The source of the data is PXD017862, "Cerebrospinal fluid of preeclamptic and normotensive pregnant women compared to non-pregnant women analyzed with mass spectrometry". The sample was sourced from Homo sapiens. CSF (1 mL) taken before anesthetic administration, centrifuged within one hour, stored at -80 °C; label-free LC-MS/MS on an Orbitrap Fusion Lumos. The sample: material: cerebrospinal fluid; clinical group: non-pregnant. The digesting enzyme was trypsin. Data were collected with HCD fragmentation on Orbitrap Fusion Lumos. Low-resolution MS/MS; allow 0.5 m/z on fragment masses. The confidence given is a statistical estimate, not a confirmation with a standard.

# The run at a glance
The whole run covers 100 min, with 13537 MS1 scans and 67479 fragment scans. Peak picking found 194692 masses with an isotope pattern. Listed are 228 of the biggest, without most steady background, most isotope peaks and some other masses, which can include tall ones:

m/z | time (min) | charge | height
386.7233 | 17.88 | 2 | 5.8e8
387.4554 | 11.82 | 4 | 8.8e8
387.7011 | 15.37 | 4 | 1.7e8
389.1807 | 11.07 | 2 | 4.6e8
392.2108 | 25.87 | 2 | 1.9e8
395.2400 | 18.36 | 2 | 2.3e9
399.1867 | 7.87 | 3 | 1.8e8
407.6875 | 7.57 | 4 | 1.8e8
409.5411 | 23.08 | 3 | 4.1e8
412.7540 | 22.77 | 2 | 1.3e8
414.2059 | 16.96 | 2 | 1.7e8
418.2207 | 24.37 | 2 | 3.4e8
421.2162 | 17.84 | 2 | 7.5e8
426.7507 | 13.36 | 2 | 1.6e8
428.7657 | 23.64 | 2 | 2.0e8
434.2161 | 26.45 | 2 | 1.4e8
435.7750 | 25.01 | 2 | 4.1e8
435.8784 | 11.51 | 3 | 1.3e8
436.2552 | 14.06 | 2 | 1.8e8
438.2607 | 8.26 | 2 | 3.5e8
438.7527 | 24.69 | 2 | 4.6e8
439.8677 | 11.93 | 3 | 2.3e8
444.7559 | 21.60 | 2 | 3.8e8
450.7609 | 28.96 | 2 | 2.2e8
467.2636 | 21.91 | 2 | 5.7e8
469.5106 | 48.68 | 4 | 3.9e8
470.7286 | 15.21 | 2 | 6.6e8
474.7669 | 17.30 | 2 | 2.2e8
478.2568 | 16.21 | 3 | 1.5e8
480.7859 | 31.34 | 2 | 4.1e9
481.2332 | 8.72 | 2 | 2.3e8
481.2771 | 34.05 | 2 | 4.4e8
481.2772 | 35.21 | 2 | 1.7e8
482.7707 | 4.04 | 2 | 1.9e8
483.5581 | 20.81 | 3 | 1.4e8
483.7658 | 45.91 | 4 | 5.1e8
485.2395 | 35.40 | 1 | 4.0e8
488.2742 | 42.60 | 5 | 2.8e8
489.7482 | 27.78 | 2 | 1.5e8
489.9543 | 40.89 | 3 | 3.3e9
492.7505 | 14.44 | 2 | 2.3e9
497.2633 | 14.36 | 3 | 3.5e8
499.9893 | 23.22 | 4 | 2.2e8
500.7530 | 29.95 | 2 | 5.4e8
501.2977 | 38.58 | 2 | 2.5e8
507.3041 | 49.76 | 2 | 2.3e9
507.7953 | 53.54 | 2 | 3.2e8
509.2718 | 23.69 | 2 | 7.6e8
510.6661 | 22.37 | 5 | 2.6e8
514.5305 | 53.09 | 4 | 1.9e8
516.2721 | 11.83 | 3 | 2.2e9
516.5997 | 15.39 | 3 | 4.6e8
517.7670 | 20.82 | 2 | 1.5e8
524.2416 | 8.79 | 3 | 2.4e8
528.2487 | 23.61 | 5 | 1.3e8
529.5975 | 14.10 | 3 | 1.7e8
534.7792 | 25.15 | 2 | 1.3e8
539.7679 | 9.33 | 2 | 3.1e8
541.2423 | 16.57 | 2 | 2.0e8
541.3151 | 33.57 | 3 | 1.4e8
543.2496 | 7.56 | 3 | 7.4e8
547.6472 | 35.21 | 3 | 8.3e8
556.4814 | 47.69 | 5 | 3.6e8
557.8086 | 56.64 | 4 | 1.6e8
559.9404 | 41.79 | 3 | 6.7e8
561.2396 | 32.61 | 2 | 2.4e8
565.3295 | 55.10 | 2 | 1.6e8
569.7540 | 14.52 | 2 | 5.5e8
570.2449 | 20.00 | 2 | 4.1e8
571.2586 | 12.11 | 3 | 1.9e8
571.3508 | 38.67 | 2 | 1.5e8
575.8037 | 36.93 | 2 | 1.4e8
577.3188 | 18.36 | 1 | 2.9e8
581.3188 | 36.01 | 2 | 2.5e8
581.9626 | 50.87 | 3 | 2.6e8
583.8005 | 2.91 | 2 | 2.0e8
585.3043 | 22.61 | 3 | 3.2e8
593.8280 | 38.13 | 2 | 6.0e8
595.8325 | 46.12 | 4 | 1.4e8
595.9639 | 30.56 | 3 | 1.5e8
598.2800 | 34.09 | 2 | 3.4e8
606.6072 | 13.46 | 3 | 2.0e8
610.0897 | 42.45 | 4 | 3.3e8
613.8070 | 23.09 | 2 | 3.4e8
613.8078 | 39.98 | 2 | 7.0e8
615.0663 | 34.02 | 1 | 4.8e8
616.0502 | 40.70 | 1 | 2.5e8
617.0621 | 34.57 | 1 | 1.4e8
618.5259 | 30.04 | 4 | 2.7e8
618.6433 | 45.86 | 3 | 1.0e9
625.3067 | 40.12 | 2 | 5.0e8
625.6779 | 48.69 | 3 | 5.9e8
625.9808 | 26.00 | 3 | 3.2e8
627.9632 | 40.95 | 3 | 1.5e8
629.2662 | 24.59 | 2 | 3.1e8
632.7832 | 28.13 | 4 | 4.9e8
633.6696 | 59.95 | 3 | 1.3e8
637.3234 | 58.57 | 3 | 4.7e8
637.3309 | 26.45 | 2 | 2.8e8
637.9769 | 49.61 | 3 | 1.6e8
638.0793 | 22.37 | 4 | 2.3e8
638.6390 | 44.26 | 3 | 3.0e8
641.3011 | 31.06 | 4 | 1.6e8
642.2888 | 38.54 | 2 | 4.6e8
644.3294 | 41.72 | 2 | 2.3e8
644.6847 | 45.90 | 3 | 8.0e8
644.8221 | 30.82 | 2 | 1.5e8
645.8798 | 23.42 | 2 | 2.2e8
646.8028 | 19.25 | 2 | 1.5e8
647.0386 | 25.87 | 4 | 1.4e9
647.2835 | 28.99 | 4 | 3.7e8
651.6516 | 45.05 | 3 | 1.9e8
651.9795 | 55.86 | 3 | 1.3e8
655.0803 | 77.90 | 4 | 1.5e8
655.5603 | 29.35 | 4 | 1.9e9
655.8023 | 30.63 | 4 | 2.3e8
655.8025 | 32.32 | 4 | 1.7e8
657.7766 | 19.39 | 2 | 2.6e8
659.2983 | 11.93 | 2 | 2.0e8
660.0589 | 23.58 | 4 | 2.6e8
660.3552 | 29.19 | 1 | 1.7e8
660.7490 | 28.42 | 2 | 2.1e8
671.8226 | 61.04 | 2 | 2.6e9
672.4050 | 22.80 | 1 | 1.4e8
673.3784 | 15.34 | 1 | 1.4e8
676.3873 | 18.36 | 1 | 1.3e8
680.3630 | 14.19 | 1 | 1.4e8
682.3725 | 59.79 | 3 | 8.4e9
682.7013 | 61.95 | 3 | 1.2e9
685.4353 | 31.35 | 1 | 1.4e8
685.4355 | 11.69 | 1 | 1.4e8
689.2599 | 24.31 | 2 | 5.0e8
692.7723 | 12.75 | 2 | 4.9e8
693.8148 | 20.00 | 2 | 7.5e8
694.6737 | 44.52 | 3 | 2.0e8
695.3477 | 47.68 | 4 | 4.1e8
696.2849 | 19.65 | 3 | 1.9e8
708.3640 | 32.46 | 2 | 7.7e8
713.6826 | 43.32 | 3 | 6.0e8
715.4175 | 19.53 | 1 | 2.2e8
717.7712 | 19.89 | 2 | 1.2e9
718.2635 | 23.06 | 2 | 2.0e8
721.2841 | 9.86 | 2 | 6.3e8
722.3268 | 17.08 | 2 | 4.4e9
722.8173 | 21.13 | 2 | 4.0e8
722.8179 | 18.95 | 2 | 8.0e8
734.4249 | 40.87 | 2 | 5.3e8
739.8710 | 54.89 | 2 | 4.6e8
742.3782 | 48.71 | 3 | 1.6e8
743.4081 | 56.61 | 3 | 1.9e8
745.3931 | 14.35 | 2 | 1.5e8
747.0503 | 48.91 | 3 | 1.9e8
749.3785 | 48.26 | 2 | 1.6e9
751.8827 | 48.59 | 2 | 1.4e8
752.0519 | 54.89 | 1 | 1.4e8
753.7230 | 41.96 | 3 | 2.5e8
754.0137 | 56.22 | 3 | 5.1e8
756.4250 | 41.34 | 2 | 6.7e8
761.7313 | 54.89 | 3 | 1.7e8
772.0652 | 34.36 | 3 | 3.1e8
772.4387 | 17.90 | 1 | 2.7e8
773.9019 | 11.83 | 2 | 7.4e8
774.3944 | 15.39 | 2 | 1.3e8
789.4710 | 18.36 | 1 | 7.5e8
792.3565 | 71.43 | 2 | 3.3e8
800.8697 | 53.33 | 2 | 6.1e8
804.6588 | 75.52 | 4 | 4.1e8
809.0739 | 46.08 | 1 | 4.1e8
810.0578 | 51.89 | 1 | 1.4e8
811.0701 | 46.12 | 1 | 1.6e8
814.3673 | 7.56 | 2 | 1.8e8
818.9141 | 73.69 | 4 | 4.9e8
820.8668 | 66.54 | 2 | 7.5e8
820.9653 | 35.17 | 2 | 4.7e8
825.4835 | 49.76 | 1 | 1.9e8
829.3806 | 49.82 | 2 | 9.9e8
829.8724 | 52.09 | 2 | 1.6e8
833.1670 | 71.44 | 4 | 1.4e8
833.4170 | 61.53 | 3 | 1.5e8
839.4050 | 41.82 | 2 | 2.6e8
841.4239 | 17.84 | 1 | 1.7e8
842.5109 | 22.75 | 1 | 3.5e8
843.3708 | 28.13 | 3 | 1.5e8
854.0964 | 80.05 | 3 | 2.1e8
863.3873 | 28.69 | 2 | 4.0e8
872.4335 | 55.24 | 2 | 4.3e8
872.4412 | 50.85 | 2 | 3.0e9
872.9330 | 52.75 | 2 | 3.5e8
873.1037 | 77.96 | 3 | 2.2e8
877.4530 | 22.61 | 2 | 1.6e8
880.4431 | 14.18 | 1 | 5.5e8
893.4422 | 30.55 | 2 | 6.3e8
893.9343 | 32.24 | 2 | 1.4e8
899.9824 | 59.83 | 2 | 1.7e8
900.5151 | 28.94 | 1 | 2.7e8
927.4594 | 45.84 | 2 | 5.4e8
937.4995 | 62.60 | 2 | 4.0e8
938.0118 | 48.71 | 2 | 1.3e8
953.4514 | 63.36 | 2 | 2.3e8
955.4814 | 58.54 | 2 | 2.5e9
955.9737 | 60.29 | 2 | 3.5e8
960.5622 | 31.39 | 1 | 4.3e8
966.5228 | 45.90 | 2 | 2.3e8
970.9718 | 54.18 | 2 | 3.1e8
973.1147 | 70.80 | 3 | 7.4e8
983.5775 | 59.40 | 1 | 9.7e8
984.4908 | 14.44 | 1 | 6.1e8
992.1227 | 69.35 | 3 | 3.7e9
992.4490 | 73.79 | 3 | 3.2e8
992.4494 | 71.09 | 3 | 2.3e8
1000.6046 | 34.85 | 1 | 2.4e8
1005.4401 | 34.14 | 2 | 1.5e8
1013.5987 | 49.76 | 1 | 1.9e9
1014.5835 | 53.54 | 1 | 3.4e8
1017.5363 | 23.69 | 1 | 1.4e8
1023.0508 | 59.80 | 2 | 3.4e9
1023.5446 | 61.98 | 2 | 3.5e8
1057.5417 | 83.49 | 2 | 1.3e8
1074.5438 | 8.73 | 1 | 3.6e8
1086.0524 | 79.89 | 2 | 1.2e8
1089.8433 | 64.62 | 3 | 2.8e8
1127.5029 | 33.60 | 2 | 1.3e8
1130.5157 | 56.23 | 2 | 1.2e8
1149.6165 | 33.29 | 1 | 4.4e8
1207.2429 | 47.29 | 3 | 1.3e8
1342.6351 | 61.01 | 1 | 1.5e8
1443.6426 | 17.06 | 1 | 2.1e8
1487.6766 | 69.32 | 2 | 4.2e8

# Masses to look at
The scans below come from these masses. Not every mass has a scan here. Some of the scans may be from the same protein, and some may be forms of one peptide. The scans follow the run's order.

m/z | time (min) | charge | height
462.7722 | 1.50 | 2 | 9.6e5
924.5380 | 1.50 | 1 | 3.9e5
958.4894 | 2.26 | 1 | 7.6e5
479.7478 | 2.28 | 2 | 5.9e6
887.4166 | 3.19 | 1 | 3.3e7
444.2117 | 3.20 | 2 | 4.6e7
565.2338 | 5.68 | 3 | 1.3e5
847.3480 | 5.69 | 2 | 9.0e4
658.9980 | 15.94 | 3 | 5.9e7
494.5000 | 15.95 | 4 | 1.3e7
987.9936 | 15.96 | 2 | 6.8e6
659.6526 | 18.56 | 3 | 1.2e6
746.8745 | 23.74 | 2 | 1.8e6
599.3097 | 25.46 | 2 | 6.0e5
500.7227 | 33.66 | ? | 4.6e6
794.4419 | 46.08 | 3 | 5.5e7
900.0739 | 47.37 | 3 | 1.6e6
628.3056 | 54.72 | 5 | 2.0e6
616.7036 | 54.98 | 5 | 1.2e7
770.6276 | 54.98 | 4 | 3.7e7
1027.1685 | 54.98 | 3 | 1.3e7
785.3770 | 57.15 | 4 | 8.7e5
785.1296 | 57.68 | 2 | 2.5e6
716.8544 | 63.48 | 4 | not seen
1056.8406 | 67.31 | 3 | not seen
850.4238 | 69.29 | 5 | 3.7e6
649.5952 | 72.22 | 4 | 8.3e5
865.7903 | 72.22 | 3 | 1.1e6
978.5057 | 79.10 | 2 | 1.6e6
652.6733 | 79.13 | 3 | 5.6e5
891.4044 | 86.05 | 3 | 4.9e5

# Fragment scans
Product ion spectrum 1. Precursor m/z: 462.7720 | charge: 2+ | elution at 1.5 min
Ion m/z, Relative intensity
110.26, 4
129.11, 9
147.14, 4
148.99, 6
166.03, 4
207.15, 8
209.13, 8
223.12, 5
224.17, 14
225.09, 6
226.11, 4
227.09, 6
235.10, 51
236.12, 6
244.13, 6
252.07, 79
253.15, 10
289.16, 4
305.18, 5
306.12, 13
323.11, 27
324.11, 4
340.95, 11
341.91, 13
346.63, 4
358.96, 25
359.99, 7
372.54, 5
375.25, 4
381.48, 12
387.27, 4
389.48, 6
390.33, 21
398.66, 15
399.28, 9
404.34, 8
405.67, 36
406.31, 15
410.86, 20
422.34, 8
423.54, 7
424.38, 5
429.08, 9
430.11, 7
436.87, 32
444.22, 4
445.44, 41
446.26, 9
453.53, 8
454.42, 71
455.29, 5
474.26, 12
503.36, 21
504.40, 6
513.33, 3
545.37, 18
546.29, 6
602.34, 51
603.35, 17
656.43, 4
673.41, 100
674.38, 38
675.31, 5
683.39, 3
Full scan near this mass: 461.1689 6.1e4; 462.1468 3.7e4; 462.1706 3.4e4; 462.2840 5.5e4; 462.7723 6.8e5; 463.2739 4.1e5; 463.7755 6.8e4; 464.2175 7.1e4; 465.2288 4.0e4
Peaks accounted for: 129.11 = y1-H2O, 147.14 = y1, 224.17 = a2, 235.10 = b2-NH3, 252.07 = b2, 305.18 = b3-H2O, 306.12 = b3-NH3, 323.11 = b3, 387.27 = y3-NH3, 405.67 = y7²⁺, 503.36 = y4, 504.40 = y4 13C, 602.34 = y5, 603.35 = y5 13C, 656.43 = y6-NH3, 673.41 = y6, 674.38 = y6 13C
Suggested sequence: NHAVVTRK
Confidence in the match: 99%
Also possible: none close

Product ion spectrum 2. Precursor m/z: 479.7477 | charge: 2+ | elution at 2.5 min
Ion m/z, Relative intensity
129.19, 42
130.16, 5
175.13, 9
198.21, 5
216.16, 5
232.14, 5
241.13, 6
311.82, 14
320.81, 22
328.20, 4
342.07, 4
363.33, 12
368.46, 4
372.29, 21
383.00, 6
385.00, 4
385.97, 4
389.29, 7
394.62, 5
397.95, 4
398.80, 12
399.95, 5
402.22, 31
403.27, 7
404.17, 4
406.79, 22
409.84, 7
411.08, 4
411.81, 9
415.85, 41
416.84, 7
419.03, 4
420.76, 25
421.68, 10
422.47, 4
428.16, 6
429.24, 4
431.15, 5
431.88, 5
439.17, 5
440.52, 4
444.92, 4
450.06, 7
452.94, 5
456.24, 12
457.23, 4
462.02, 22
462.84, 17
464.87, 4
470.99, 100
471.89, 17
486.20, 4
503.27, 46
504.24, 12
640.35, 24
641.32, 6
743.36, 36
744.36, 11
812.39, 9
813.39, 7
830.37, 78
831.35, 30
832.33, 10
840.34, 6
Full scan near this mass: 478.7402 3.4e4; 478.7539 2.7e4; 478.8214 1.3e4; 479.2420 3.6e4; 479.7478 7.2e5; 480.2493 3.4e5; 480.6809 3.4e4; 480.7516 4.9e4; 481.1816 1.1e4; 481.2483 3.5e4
Peaks accounted for: 175.13 = y1, 198.21 = b2-H2O, 216.16 = b2, 232.14 = y2, 311.82 = y6-H2O²⁺, 320.81 = y6²⁺, 328.20 = y3-NH3, 363.33 = y7-H2O²⁺, 372.29 = y7²⁺, 402.22 = y4, 403.27 = y4 13C, 406.79 = y8-H2O²⁺, 415.85 = y8²⁺, 428.16 = a4, 439.17 = b4-NH3, 456.24 = b4, 457.23 = b4 13C, 470.99 = parent-H2O²⁺, 486.20 = y5-NH3, 503.27 = y5, 504.24 = y5 13C, 640.35 = y6, 641.32 = y6 13C, 743.36 = y7, 744.36 = y7 13C, 812.39 = y8-H2O, 830.37 = y8, 831.35 = y8 13C
Suggested sequence: KSCHTGLGR
Confidence in the match: 99%
Also possible: none close

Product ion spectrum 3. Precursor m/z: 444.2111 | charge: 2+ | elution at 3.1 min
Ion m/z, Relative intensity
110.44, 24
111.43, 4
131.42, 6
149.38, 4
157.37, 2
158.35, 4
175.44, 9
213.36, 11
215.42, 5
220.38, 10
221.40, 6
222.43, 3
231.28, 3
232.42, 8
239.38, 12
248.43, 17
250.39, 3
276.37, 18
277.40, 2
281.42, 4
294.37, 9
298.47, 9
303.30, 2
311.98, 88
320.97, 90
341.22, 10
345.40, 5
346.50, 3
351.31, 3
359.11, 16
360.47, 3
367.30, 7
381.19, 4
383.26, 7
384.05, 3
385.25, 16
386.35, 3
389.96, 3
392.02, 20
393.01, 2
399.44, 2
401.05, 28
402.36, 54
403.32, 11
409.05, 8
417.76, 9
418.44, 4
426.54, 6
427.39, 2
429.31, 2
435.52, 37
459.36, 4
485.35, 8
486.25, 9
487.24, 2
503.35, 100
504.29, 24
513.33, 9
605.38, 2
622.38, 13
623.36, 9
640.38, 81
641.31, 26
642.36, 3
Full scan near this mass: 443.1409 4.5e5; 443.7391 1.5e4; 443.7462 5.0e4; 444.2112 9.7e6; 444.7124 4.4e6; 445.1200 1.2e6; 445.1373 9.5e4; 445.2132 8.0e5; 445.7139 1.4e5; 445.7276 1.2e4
Relative to scan 2, the neutral mass is about 71.07 Da lighter. The peaks in common include that scan's y4, y5, y6 and y6²⁺. Shifted by that mass: scan 2's b4 to 385.25 (b3 here).
Peaks accounted for: 320.97 = y6²⁺, 345.40 = y3, 385.25 = b3, 386.35 = b3 13C, 401.05 = y7²⁺, 402.36 = y4, 403.32 = y4 13C, 435.52 = parent-H2O²⁺, 485.35 = y5-H2O, 486.25 = b4, 487.24 = b4 13C, 503.35 = y5, 504.29 = y5 13C, 622.38 = y6-H2O, 640.38 = y6, 641.31 = y6 13C
Suggested sequence: SC(cam)HTGLGR
Confidence in the match: 90%
Also possible: SC(cam)HTAVGR, probability 5%

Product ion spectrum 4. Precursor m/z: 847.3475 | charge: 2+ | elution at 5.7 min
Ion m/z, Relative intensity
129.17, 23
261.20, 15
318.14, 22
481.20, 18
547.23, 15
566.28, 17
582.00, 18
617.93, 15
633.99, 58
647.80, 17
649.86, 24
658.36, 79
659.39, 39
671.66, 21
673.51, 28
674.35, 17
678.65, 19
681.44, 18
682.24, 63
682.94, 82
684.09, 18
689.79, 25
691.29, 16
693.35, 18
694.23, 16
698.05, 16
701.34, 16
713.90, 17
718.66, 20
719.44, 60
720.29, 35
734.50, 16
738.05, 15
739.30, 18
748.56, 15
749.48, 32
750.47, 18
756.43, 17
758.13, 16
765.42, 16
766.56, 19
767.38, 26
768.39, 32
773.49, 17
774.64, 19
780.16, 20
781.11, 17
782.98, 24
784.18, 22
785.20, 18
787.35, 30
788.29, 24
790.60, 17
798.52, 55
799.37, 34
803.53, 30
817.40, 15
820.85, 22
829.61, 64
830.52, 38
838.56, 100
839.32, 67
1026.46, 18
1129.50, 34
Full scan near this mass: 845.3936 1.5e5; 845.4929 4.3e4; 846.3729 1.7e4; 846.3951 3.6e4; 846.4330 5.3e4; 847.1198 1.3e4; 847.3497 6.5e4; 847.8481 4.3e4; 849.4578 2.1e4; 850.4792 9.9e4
Peaks accounted for: 129.17 = y1-H2O, 261.20 = y2, 318.14 = y3, 481.20 = y4, 547.23 = b5-H2O, 633.99 = y12²⁺, 682.24 = y13²⁺, 693.35 = y6-NH3, 739.30 = y14²⁺, 767.38 = y7, 782.98 = y15²⁺, 838.56 = parent-H2O²⁺, 1026.46 = y10, 1129.50 = y11
Suggested sequence: ESNPHCGSDGQTYGNK
Confidence in the match: 99%
Also possible: none close

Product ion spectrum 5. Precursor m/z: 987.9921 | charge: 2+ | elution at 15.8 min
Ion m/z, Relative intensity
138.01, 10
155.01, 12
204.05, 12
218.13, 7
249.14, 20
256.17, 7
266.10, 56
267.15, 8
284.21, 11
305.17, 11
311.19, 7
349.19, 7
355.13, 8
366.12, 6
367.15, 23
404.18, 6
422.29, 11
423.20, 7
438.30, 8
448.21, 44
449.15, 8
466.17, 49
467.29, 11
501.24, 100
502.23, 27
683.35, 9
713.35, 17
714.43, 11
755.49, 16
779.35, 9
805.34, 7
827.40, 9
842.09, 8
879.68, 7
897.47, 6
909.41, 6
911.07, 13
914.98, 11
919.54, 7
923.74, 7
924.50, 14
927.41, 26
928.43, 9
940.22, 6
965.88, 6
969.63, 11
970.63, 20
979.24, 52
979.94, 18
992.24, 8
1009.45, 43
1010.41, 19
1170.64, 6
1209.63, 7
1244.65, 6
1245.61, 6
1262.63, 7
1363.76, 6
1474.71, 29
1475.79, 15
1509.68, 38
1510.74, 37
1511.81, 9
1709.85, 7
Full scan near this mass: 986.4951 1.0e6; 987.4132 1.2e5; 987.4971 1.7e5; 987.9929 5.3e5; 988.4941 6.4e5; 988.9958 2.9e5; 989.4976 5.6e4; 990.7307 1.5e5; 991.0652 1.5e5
Peaks accounted for: 218.13 = y2, 249.14 = b2-NH3, 266.10 = b2, 349.19 = b3-H2O, 367.15 = b3, 404.18 = y3, 438.30 = a4, 448.21 = b4-H2O, 466.17 = b4, 467.29 = b4 13C, 501.24 = y4, 502.23 = y4 13C, 713.35 = y6, 755.49 = y14²⁺, 805.34 = b7, 827.40 = y7, 914.98 = b17²⁺, 919.54 = y17²⁺, 979.24 = parent-H2O²⁺, 979.94 = parent-NH3²⁺, 1170.64 = y11, 1244.65 = b12-H2O, 1262.63 = b12, 1474.71 = b14, 1475.79 = b14 13C, 1509.68 = y14, 1510.74 = y14 13C, 1709.85 = y16
Suggested sequence: HQTVPQNTGGKNPDPWAK
Confidence in the match: 99%
Also possible: none close

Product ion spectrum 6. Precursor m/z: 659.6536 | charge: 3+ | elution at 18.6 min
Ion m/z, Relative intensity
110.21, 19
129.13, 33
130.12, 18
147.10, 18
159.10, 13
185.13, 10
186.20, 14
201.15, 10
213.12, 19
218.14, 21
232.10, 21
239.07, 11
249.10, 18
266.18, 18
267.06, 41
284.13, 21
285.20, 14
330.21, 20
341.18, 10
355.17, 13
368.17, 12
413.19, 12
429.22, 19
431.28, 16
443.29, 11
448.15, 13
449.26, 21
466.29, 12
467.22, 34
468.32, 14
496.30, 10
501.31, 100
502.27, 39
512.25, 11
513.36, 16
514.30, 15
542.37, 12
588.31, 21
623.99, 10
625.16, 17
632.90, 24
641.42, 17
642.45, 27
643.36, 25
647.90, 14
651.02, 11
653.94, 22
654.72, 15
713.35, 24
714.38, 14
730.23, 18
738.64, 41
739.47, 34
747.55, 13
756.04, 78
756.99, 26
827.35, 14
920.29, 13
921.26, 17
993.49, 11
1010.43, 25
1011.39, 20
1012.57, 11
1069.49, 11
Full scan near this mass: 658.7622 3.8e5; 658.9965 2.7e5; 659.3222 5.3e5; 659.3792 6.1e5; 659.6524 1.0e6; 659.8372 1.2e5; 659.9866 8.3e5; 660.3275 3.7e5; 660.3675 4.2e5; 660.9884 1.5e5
Compared with scan 5, the neutral mass is about 1.97 Da heavier. The peaks in common include scan 5's y2, y4, y6 and y7.
Peaks accounted for: 129.13 = y1-H2O, 147.10 = y1, 159.10 = Imm-W, 201.15 = y2-NH3, 218.14 = y2, 239.07 = a2, 249.10 = b2-H2O, 267.06 = b2, 368.17 = b3, 467.22 = b4, 468.32 = b4 13C, 501.31 = y4, 502.27 = y4 13C, 632.90 = b12²⁺, 653.94 = parent-H2O³⁺, 713.35 = y6, 714.38 = y6 13C, 738.64 = b14²⁺, 756.04 = y14²⁺, 827.35 = y7, 1069.49 = y10
Suggested sequence: HQ(deam)TVPQN(deam)TGGKNPDPWAK
Confidence in the match: 55%
Also possible: HQ(deam)TVPQ(deam)NTGGKNPDPWAK, probability 35%

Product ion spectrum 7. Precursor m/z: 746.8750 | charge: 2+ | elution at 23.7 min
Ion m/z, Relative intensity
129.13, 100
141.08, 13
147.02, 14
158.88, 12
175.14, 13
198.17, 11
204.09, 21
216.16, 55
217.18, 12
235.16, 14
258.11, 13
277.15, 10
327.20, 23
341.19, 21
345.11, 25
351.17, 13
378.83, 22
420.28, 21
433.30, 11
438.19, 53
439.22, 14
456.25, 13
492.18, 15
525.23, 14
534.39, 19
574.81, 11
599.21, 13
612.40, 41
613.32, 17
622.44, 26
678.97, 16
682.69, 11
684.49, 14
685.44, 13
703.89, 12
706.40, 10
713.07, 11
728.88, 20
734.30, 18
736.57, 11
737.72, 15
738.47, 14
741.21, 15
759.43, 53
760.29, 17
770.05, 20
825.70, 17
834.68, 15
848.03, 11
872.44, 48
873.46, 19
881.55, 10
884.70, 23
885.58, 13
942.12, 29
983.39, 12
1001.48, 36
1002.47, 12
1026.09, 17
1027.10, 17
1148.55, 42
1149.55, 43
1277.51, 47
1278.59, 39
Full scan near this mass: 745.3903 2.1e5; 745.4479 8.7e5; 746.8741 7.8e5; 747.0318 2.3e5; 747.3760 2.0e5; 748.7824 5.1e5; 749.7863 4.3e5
Peaks accounted for: 129.13 = y1-H2O, 147.02 = y1, 198.17 = b2-H2O, 204.09 = y2, 216.16 = b2, 327.20 = b3-H2O, 341.19 = y3, 345.11 = b3, 420.28 = y4-H2O, 438.19 = y4, 439.22 = y4 13C, 492.18 = b4, 525.23 = y5, 574.81 = y10²⁺, 612.40 = y6, 613.32 = y6 13C, 734.30 = b6, 737.72 = parent-H2O²⁺, 759.43 = y7, 760.29 = y7 13C, 872.44 = y8, 873.46 = y8 13C, 881.55 = b7, 1001.48 = y9, 1002.47 = y9 13C, 1148.55 = y10, 1277.51 = y11, 1278.59 = y11 13C
Suggested sequence: SKEFQ(deam)LFSSPHGK
Confidence in the match: 98%
Also possible: none close

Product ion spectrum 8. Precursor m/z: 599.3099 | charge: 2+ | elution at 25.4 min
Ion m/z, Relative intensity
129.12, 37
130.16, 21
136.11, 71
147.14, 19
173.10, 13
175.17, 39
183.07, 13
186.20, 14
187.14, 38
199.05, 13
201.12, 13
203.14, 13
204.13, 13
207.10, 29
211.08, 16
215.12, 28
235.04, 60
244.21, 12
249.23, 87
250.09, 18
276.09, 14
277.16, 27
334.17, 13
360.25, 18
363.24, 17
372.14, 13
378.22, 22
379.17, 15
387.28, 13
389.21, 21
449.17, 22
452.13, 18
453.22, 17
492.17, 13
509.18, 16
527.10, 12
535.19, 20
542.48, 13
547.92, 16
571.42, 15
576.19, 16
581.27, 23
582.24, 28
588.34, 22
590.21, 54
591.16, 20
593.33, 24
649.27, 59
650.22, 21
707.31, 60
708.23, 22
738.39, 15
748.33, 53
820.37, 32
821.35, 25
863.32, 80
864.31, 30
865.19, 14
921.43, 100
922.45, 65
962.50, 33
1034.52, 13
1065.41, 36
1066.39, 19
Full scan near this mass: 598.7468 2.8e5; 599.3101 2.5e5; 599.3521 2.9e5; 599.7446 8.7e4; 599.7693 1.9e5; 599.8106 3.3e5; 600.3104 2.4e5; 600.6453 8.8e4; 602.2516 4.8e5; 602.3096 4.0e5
Peaks accounted for: 175.17 = y1, 249.23 = a2, 276.09 = y2, 277.16 = b2, 360.25 = b3-H2O, 363.24 = y3, 378.22 = b3, 492.17 = y4, 588.34 = b5-NH3, 590.21 = parent-H2O²⁺, 593.33 = y5, 707.31 = y6, 708.23 = y6 13C, 820.37 = y7, 921.43 = y8, 1034.52 = y9
Suggested sequence: YLTLNTESTR
Confidence in the match: 99%
Also possible: none close

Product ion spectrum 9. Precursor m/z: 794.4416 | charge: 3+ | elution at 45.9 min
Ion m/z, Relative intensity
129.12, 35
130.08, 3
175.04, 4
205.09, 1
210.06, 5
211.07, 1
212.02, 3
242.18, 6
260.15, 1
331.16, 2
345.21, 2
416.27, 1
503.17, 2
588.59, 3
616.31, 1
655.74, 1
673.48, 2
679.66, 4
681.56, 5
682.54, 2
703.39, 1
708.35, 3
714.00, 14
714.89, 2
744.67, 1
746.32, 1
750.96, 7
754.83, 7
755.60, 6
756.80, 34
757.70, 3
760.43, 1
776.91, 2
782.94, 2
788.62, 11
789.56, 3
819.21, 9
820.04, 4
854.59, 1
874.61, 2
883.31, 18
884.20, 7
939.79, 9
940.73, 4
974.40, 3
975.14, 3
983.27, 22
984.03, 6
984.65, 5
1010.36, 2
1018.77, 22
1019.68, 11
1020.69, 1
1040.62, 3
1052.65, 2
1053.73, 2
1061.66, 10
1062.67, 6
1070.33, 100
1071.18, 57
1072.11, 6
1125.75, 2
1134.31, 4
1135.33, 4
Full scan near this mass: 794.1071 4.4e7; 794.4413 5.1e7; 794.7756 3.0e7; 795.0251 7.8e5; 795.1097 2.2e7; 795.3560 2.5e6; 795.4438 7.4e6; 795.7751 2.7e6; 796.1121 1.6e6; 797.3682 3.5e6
Peaks accounted for: no ion series assigned
Suggested sequence: not identified

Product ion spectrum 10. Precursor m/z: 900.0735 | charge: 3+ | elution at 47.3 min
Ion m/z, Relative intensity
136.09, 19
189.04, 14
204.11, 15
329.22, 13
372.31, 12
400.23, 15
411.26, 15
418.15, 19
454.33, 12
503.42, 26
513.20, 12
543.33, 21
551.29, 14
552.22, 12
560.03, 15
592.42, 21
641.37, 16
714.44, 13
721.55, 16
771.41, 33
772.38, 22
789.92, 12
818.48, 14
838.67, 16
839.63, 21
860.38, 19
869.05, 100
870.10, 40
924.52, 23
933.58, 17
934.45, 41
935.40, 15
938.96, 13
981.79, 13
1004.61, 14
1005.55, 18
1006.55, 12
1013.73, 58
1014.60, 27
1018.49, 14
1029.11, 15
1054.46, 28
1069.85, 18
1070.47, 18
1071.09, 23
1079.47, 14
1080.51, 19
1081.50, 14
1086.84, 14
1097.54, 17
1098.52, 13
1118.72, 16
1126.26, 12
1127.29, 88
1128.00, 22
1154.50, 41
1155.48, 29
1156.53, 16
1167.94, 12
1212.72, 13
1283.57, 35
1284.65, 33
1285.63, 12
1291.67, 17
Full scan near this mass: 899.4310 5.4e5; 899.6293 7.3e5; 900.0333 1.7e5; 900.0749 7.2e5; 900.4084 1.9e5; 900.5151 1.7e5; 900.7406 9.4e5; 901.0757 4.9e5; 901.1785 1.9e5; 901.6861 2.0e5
Peaks accounted for: 136.09 = Imm-Y, 189.04 = b2, 551.29 = y5, 714.44 = y6, 771.41 = y7, 869.05 = y15²⁺, 933.58 = y16²⁺, 934.45 = y8, 935.40 = y8 13C, 1013.73 = y17²⁺, 1070.47 = y18²⁺, 1079.47 = y9-H2O, 1080.51 = y9-NH3, 1081.50 = y9-NH3 13C, 1097.54 = y9, 1098.52 = y9 13C, 1127.29 = y19²⁺, 1154.50 = y10, 1283.57 = y11, 1284.65 = y11 13C
Suggested sequence: MGSGLNLC(cam)EPNNKEGYYGYTGAFR
Confidence in the match: 99%
Also possible: none close

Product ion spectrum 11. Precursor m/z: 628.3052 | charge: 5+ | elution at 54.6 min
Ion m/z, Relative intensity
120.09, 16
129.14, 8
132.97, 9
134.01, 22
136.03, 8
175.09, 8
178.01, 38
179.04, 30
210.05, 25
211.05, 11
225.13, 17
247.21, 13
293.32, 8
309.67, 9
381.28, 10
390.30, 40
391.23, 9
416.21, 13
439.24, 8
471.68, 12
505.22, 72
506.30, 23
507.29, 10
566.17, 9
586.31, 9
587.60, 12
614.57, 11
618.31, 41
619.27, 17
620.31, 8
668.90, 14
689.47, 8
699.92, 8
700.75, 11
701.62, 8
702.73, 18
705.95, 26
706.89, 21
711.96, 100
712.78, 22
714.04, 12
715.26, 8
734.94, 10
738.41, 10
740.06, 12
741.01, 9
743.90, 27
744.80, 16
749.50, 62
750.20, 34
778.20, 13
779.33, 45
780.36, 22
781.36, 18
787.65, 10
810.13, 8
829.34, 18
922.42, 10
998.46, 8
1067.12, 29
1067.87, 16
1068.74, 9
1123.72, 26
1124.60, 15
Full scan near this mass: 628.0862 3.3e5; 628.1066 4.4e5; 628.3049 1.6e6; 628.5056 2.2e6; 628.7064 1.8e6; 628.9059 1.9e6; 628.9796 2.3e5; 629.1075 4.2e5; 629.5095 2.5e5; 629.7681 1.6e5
Peaks accounted for: 120.09 = Imm-F, 136.03 = Imm-Y, 175.09 = y1, 225.13 = b2, 309.67 = y5²⁺, 390.30 = y3, 391.23 = y3 13C, 439.24 = b4, 471.68 = b8²⁺, 505.22 = y4, 506.30 = y4 13C, 586.31 = b5, 618.31 = y5, 619.27 = y5 13C, 711.96 = b18³⁺, 787.65 = b20³⁺, 829.34 = b7
Suggested sequence: HSTIFENLAN(deam)KADRDQYELLC(cam)LDNTR
Confidence in the match: 30%
Also possible: HSTIFENLANKADRDQ(deam)YELLC(cam)LDNTR, probability 25%; HSTIFENLANKADR(cit)DQYELLC(cam)LDNTR, probability 20%; HSTIFENLANKADRDQYELLC(cam)LDN(deam)TR, probability 10%; another sequence or form, probability 15%

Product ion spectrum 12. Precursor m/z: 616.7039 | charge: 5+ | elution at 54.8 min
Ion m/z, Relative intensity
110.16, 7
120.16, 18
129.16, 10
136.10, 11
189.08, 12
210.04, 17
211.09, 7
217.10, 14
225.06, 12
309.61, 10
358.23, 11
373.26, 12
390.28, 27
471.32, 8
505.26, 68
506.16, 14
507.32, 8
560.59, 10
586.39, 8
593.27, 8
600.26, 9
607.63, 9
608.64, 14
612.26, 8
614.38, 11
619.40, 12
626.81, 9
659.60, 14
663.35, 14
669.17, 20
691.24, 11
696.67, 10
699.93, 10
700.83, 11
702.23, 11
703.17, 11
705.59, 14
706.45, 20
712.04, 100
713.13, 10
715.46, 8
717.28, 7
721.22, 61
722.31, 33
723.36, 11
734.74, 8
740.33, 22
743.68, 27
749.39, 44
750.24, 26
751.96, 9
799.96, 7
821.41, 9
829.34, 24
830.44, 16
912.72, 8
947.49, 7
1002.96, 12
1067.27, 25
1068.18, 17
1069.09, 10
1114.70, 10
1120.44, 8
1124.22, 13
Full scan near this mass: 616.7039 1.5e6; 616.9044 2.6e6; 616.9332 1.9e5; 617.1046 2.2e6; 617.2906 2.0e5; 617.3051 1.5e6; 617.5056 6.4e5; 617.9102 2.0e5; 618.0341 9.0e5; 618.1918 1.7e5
Peaks accounted for: 120.16 = Imm-F, 136.10 = Imm-Y, 225.06 = b2, 309.61 = y5²⁺, 358.23 = b6²⁺, 373.26 = y3-NH3, 390.28 = y3, 505.26 = y4, 506.16 = y4 13C, 586.39 = b5, 600.26 = y5-H2O, 712.04 = b18³⁺, 715.46 = b6, 721.22 = y6, 722.31 = y6 13C, 749.39 = b19³⁺, 829.34 = b7, 830.44 = b7 13C, 947.49 = y8, 1002.96 = b17²⁺, 1067.27 = b18²⁺, 1114.70 = b19-H2O²⁺
Suggested sequence: HSTIFENLANKADRDQYELLCLDNTR
Confidence in the match: 99%
Also possible: none close

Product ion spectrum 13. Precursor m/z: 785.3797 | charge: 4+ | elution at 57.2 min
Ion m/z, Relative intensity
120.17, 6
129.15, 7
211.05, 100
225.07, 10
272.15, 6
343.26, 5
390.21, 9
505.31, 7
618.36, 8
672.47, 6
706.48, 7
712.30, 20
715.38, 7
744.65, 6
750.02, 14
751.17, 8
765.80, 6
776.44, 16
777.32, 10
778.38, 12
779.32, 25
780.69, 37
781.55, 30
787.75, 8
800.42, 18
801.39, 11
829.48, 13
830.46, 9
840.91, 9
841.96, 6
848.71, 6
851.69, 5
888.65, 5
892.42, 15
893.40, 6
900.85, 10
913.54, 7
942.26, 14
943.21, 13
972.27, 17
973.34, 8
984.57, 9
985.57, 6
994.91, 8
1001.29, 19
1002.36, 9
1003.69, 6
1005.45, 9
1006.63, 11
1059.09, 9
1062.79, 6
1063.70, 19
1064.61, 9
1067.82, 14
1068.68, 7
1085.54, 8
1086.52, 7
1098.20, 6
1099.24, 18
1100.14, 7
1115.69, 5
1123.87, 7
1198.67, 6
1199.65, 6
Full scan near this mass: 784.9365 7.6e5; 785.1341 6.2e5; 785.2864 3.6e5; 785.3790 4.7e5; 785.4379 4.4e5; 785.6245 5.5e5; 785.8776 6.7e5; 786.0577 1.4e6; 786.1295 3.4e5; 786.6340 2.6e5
Peaks accounted for: 120.17 = Imm-F, 211.05 = b4-H2O²⁺, 225.07 = b2, 390.21 = y6²⁺, 715.38 = b6, 779.32 = y6, 780.69 = parent-H2O⁴⁺, 829.48 = b7, 892.42 = y7, 893.40 = y7 13C, 1005.45 = y8
Suggested sequence: HSTIFENLANKADRDQYELLC(cam)LDN(deam)TR as its M+1 isotope
Confidence in the match: 35%
Also possible: HSTIFENLANKADRDQ(deam)YELLC(cam)LDNTR as its M+1 isotope, probability 35%; another sequence or form, probability 30%

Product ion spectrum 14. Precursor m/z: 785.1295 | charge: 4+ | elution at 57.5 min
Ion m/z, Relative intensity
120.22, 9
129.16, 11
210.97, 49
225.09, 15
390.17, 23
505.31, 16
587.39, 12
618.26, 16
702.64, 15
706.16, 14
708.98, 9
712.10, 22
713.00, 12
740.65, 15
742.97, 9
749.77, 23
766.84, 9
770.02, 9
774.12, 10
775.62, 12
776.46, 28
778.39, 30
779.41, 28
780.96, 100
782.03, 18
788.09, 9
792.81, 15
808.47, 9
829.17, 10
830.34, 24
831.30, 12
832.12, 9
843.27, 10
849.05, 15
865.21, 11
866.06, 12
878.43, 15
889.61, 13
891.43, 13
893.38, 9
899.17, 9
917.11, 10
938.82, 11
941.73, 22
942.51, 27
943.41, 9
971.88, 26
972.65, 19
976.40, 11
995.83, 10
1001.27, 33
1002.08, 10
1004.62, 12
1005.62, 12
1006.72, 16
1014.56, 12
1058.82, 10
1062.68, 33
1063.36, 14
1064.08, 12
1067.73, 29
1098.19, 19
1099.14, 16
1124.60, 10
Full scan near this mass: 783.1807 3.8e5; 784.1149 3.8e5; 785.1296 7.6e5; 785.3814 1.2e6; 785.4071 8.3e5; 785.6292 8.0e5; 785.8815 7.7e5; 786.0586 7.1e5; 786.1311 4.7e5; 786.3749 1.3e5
Against scan 12, this peptide measures about 58.01 Da heavier. The peaks in common include scan 12's b2, b18²⁺, y3 and y4.
Peaks accounted for: 225.09 = b2, 390.17 = y3, 505.31 = y4, 618.26 = y5, 778.39 = y6, 780.96 = parent-H2O⁴⁺, 830.34 = b7, 831.30 = b7 13C, 891.43 = y7, 941.73 = y15²⁺, 1001.27 = y25³⁺, 1004.62 = y8, 1014.56 = b9, 1062.68 = y17²⁺, 1067.73 = b18²⁺, 1098.19 = y18²⁺
Suggested sequence: HSTIFEN(deam)LANKADRDQYELLC(cam)LDNTR
Confidence in the match: 60%
Also possible: HSTIFENLANKADRDQ(deam)YELLC(cam)LDNTR, probability 10%; another sequence or form, probability 30%

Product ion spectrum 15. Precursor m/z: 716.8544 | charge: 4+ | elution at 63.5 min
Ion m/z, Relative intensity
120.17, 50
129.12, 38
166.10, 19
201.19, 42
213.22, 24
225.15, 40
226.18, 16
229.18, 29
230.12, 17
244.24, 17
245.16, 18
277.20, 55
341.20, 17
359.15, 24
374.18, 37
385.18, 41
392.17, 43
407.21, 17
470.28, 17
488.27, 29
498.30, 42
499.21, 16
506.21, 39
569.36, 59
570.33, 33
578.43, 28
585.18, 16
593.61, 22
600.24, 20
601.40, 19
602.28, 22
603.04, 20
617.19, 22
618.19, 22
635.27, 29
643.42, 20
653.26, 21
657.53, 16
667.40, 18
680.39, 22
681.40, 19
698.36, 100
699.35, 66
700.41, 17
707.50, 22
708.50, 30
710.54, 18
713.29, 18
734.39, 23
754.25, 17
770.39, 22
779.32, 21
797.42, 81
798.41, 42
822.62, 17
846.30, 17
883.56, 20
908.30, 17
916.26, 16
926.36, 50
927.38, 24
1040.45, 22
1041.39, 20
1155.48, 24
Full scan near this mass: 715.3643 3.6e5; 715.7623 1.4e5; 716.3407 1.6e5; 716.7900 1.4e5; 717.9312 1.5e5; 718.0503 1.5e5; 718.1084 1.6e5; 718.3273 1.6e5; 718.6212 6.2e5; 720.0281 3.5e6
Peaks accounted for: no ion series assigned
Suggested sequence: no confident match

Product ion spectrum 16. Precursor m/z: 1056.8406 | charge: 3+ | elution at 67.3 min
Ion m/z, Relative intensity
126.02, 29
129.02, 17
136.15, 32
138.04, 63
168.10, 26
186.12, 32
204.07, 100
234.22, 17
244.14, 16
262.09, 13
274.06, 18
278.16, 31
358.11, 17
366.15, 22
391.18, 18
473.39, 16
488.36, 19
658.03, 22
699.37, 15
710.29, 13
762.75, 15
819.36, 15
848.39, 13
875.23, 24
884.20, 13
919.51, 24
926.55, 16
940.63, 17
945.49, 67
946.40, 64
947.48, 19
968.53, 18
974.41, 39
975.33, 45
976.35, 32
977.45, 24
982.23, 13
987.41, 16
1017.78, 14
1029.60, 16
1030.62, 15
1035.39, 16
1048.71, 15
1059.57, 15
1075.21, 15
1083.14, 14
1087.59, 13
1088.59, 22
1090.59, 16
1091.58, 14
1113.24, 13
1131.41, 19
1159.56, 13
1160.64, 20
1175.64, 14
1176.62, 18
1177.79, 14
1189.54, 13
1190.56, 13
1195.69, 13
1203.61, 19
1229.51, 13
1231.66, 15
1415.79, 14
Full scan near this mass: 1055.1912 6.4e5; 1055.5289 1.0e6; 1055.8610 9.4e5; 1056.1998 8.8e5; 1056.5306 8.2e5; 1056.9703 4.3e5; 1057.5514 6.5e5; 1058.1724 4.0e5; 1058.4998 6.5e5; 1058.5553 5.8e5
Peaks accounted for: 136.15 = Imm-Y, 138.04 = y3²⁺, 186.12 = y2-H2O, 204.07 = y2, 234.22 = a2, 244.14 = b2-H2O, 262.09 = b2, 473.39 = y9²⁺, 848.39 = y8, 945.49 = y9, 1113.24 = y21²⁺, 1159.56 = y11, 1229.51 = b12
Suggested sequence: NFPPSQDASGDLYTTSSQLTLPATQC(cam)LAGK
Confidence in the match: 90%
Also possible: none close

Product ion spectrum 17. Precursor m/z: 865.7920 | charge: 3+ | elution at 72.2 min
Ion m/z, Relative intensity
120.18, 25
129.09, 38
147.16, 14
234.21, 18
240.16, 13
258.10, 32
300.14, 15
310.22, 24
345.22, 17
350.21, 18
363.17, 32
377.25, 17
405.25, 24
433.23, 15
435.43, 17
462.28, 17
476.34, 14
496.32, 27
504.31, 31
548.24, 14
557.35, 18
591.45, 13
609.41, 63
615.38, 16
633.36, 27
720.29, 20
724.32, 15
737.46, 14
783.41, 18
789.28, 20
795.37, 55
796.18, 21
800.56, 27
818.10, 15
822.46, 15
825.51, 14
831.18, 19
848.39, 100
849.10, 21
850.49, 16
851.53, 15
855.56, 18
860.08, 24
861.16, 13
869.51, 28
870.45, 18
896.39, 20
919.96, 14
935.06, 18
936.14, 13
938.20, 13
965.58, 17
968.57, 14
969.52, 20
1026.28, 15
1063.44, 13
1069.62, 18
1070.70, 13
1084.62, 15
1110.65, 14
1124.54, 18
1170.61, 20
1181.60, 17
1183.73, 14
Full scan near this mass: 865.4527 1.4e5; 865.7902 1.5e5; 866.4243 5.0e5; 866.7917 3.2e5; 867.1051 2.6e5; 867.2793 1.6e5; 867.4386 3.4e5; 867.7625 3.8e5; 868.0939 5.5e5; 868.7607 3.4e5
Peaks accounted for: 120.18 = Imm-F, 129.09 = y1-H2O, 147.16 = y1, 258.10 = y2-NH3, 350.21 = b3, 435.43 = y8²⁺, 548.24 = y5, 591.45 = b11²⁺, 783.41 = b7, 795.37 = y22³⁺, 850.49 = y16²⁺, 860.08 = parent-H2O³⁺, 869.51 = y8, 870.45 = y8 13C, 896.39 = b8, 968.57 = y9, 1069.62 = y10, 1070.70 = y10 13C, 1110.65 = b21²⁺, 1124.54 = b10, 1170.61 = y11, 1181.60 = b11
Suggested sequence: VIHDNFGIVEGLMTTVHAITATQK
Confidence in the match: 99%
Also possible: none close

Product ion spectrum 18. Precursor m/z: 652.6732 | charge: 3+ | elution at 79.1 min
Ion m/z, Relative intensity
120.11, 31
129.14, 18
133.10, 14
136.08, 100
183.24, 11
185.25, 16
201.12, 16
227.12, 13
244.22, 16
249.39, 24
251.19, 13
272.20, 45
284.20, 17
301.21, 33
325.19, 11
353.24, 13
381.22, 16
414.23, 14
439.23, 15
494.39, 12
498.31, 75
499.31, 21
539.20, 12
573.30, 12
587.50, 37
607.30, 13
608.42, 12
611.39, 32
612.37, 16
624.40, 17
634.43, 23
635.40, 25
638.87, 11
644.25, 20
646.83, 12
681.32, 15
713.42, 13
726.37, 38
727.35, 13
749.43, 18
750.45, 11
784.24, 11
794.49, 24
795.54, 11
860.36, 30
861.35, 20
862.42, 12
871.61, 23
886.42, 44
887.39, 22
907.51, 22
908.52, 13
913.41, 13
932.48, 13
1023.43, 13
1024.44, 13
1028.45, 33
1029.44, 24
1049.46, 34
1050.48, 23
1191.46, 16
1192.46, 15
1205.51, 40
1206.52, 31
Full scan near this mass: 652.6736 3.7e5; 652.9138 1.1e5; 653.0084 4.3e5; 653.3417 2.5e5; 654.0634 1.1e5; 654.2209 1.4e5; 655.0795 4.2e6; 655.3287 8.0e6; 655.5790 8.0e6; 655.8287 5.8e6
Peaks accounted for: 136.08 = Imm-Y, 201.12 = y3²⁺, 272.20 = y2, 301.21 = b2, 414.23 = b3, 498.31 = y4, 499.31 = y4 13C, 611.39 = y5, 612.37 = y5 13C, 624.40 = b5, 646.83 = parent-H2O³⁺, 681.32 = b6, 726.37 = y6, 727.35 = y6 13C, 794.49 = b7, 795.54 = b7 13C, 886.42 = y7, 887.39 = y7 13C, 907.51 = b8, 908.52 = b8 13C, 1049.46 = y8, 1050.48 = y8 13C
Suggested sequence: WNIPIGLLYC(cam)DLPEPR
Confidence in the match: 99%
Also possible: none close

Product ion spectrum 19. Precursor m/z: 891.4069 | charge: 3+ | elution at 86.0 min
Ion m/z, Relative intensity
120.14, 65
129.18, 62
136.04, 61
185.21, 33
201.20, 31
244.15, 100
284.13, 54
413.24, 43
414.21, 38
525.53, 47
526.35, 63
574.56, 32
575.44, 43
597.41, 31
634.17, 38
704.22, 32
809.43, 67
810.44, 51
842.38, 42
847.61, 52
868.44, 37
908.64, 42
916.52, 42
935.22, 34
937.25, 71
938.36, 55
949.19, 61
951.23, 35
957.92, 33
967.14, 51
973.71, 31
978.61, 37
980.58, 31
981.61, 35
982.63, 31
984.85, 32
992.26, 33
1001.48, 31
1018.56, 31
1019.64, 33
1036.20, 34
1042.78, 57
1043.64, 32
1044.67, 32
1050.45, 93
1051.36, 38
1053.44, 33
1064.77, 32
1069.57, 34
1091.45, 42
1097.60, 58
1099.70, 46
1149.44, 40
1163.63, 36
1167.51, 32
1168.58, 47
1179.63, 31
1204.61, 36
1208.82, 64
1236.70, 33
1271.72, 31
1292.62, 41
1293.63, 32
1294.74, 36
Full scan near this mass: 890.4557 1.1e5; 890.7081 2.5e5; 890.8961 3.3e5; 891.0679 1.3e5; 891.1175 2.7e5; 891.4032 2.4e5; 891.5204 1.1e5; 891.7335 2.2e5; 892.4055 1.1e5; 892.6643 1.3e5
Peaks accounted for: 120.14 = Imm-F, 136.04 = Imm-Y, 575.44 = b10²⁺, 868.44 = b15²⁺, 937.25 = y8, 1019.64 = b18²⁺, 1149.44 = b10, 1179.63 = y10, 1204.61 = b21²⁺
Suggested sequence: WANFAKYGNPNETQNNSTSWPVF
Confidence in the match: 35%
Also possible: another sequence or form, probability 65%

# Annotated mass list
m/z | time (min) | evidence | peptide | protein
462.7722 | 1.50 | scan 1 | NHAVVTRK | TF
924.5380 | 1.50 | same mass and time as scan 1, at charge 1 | NHAVVTRK | TF
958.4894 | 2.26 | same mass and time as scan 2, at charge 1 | KSCHTGLGR | TF
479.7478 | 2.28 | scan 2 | KSCHTGLGR | TF
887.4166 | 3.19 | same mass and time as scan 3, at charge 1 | SC(cam)HTGLGR | TF
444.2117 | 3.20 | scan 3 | SC(cam)HTGLGR | TF
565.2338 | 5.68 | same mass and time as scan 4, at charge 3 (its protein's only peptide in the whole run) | ESNPHCGSDGQTYGNK | SPINK6 (rests on one peptide)
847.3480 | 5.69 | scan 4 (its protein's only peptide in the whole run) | ESNPHCGSDGQTYGNK | SPINK6 (rests on one peptide)
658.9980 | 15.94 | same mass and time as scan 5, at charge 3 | HQTVPQNTGGKNPDPWAK | TF
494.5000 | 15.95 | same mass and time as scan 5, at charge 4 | HQTVPQNTGGKNPDPWAK | TF
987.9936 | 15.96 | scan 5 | HQTVPQNTGGKNPDPWAK | TF
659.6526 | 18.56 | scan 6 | HQ(deam)TVPQN(deam)TGGKNPDPWAK (site uncertain) | TF
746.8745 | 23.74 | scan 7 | SKEFQ(deam)LFSSPHGK | TF
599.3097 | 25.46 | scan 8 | YLTLNTESTR | BCHE
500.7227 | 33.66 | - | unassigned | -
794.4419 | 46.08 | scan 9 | unassigned | -
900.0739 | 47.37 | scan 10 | MGSGLNLC(cam)EPNNKEGYYGYTGAFR | TF
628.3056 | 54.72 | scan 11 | HSTIFENLAN(deam)KADRDQYELLC(cam)LDNTR (site uncertain) | TF
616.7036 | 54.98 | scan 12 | HSTIFENLANKADRDQYELLCLDNTR | TF
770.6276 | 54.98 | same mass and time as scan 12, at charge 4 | HSTIFENLANKADRDQYELLCLDNTR | TF
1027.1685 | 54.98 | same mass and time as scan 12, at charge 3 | HSTIFENLANKADRDQYELLCLDNTR | TF
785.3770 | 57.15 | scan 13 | HSTIFENLANKADRDQYELLC(cam)LDN(deam)TR as its M+1 isotope (only a guess) | TF, if the peptide is right
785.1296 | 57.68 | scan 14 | HSTIFEN(deam)LANKADRDQYELLC(cam)LDNTR (uncertain) | TF, if the peptide is right
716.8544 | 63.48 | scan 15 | unassigned | -
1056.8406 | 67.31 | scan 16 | NFPPSQDASGDLYTTSSQLTLPATQC(cam)LAGK | IGHA1
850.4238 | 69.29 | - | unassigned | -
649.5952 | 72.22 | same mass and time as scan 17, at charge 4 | VIHDNFGIVEGLMTTVHAITATQK | GAPDH
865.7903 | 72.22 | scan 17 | VIHDNFGIVEGLMTTVHAITATQK | GAPDH
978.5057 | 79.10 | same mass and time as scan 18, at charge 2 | WNIPIGLLYC(cam)DLPEPR | TF
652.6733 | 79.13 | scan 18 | WNIPIGLLYC(cam)DLPEPR | TF
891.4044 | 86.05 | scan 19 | WANFAKYGNPNETQNNSTSWPVF (only a guess) | BCHE, if the peptide is right

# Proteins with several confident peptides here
- Scans 1, 2, 3, 5, 6, 7, 10, 11, 12 and 18: 8 peptides of Serotransferrin (TF, P02787). These scans cover residues 135-143, 147-162, 226-251, 298-310, 518-541, 554-571 and 603-610 of its 698 residues. Scans 13 and 14 may belong here too.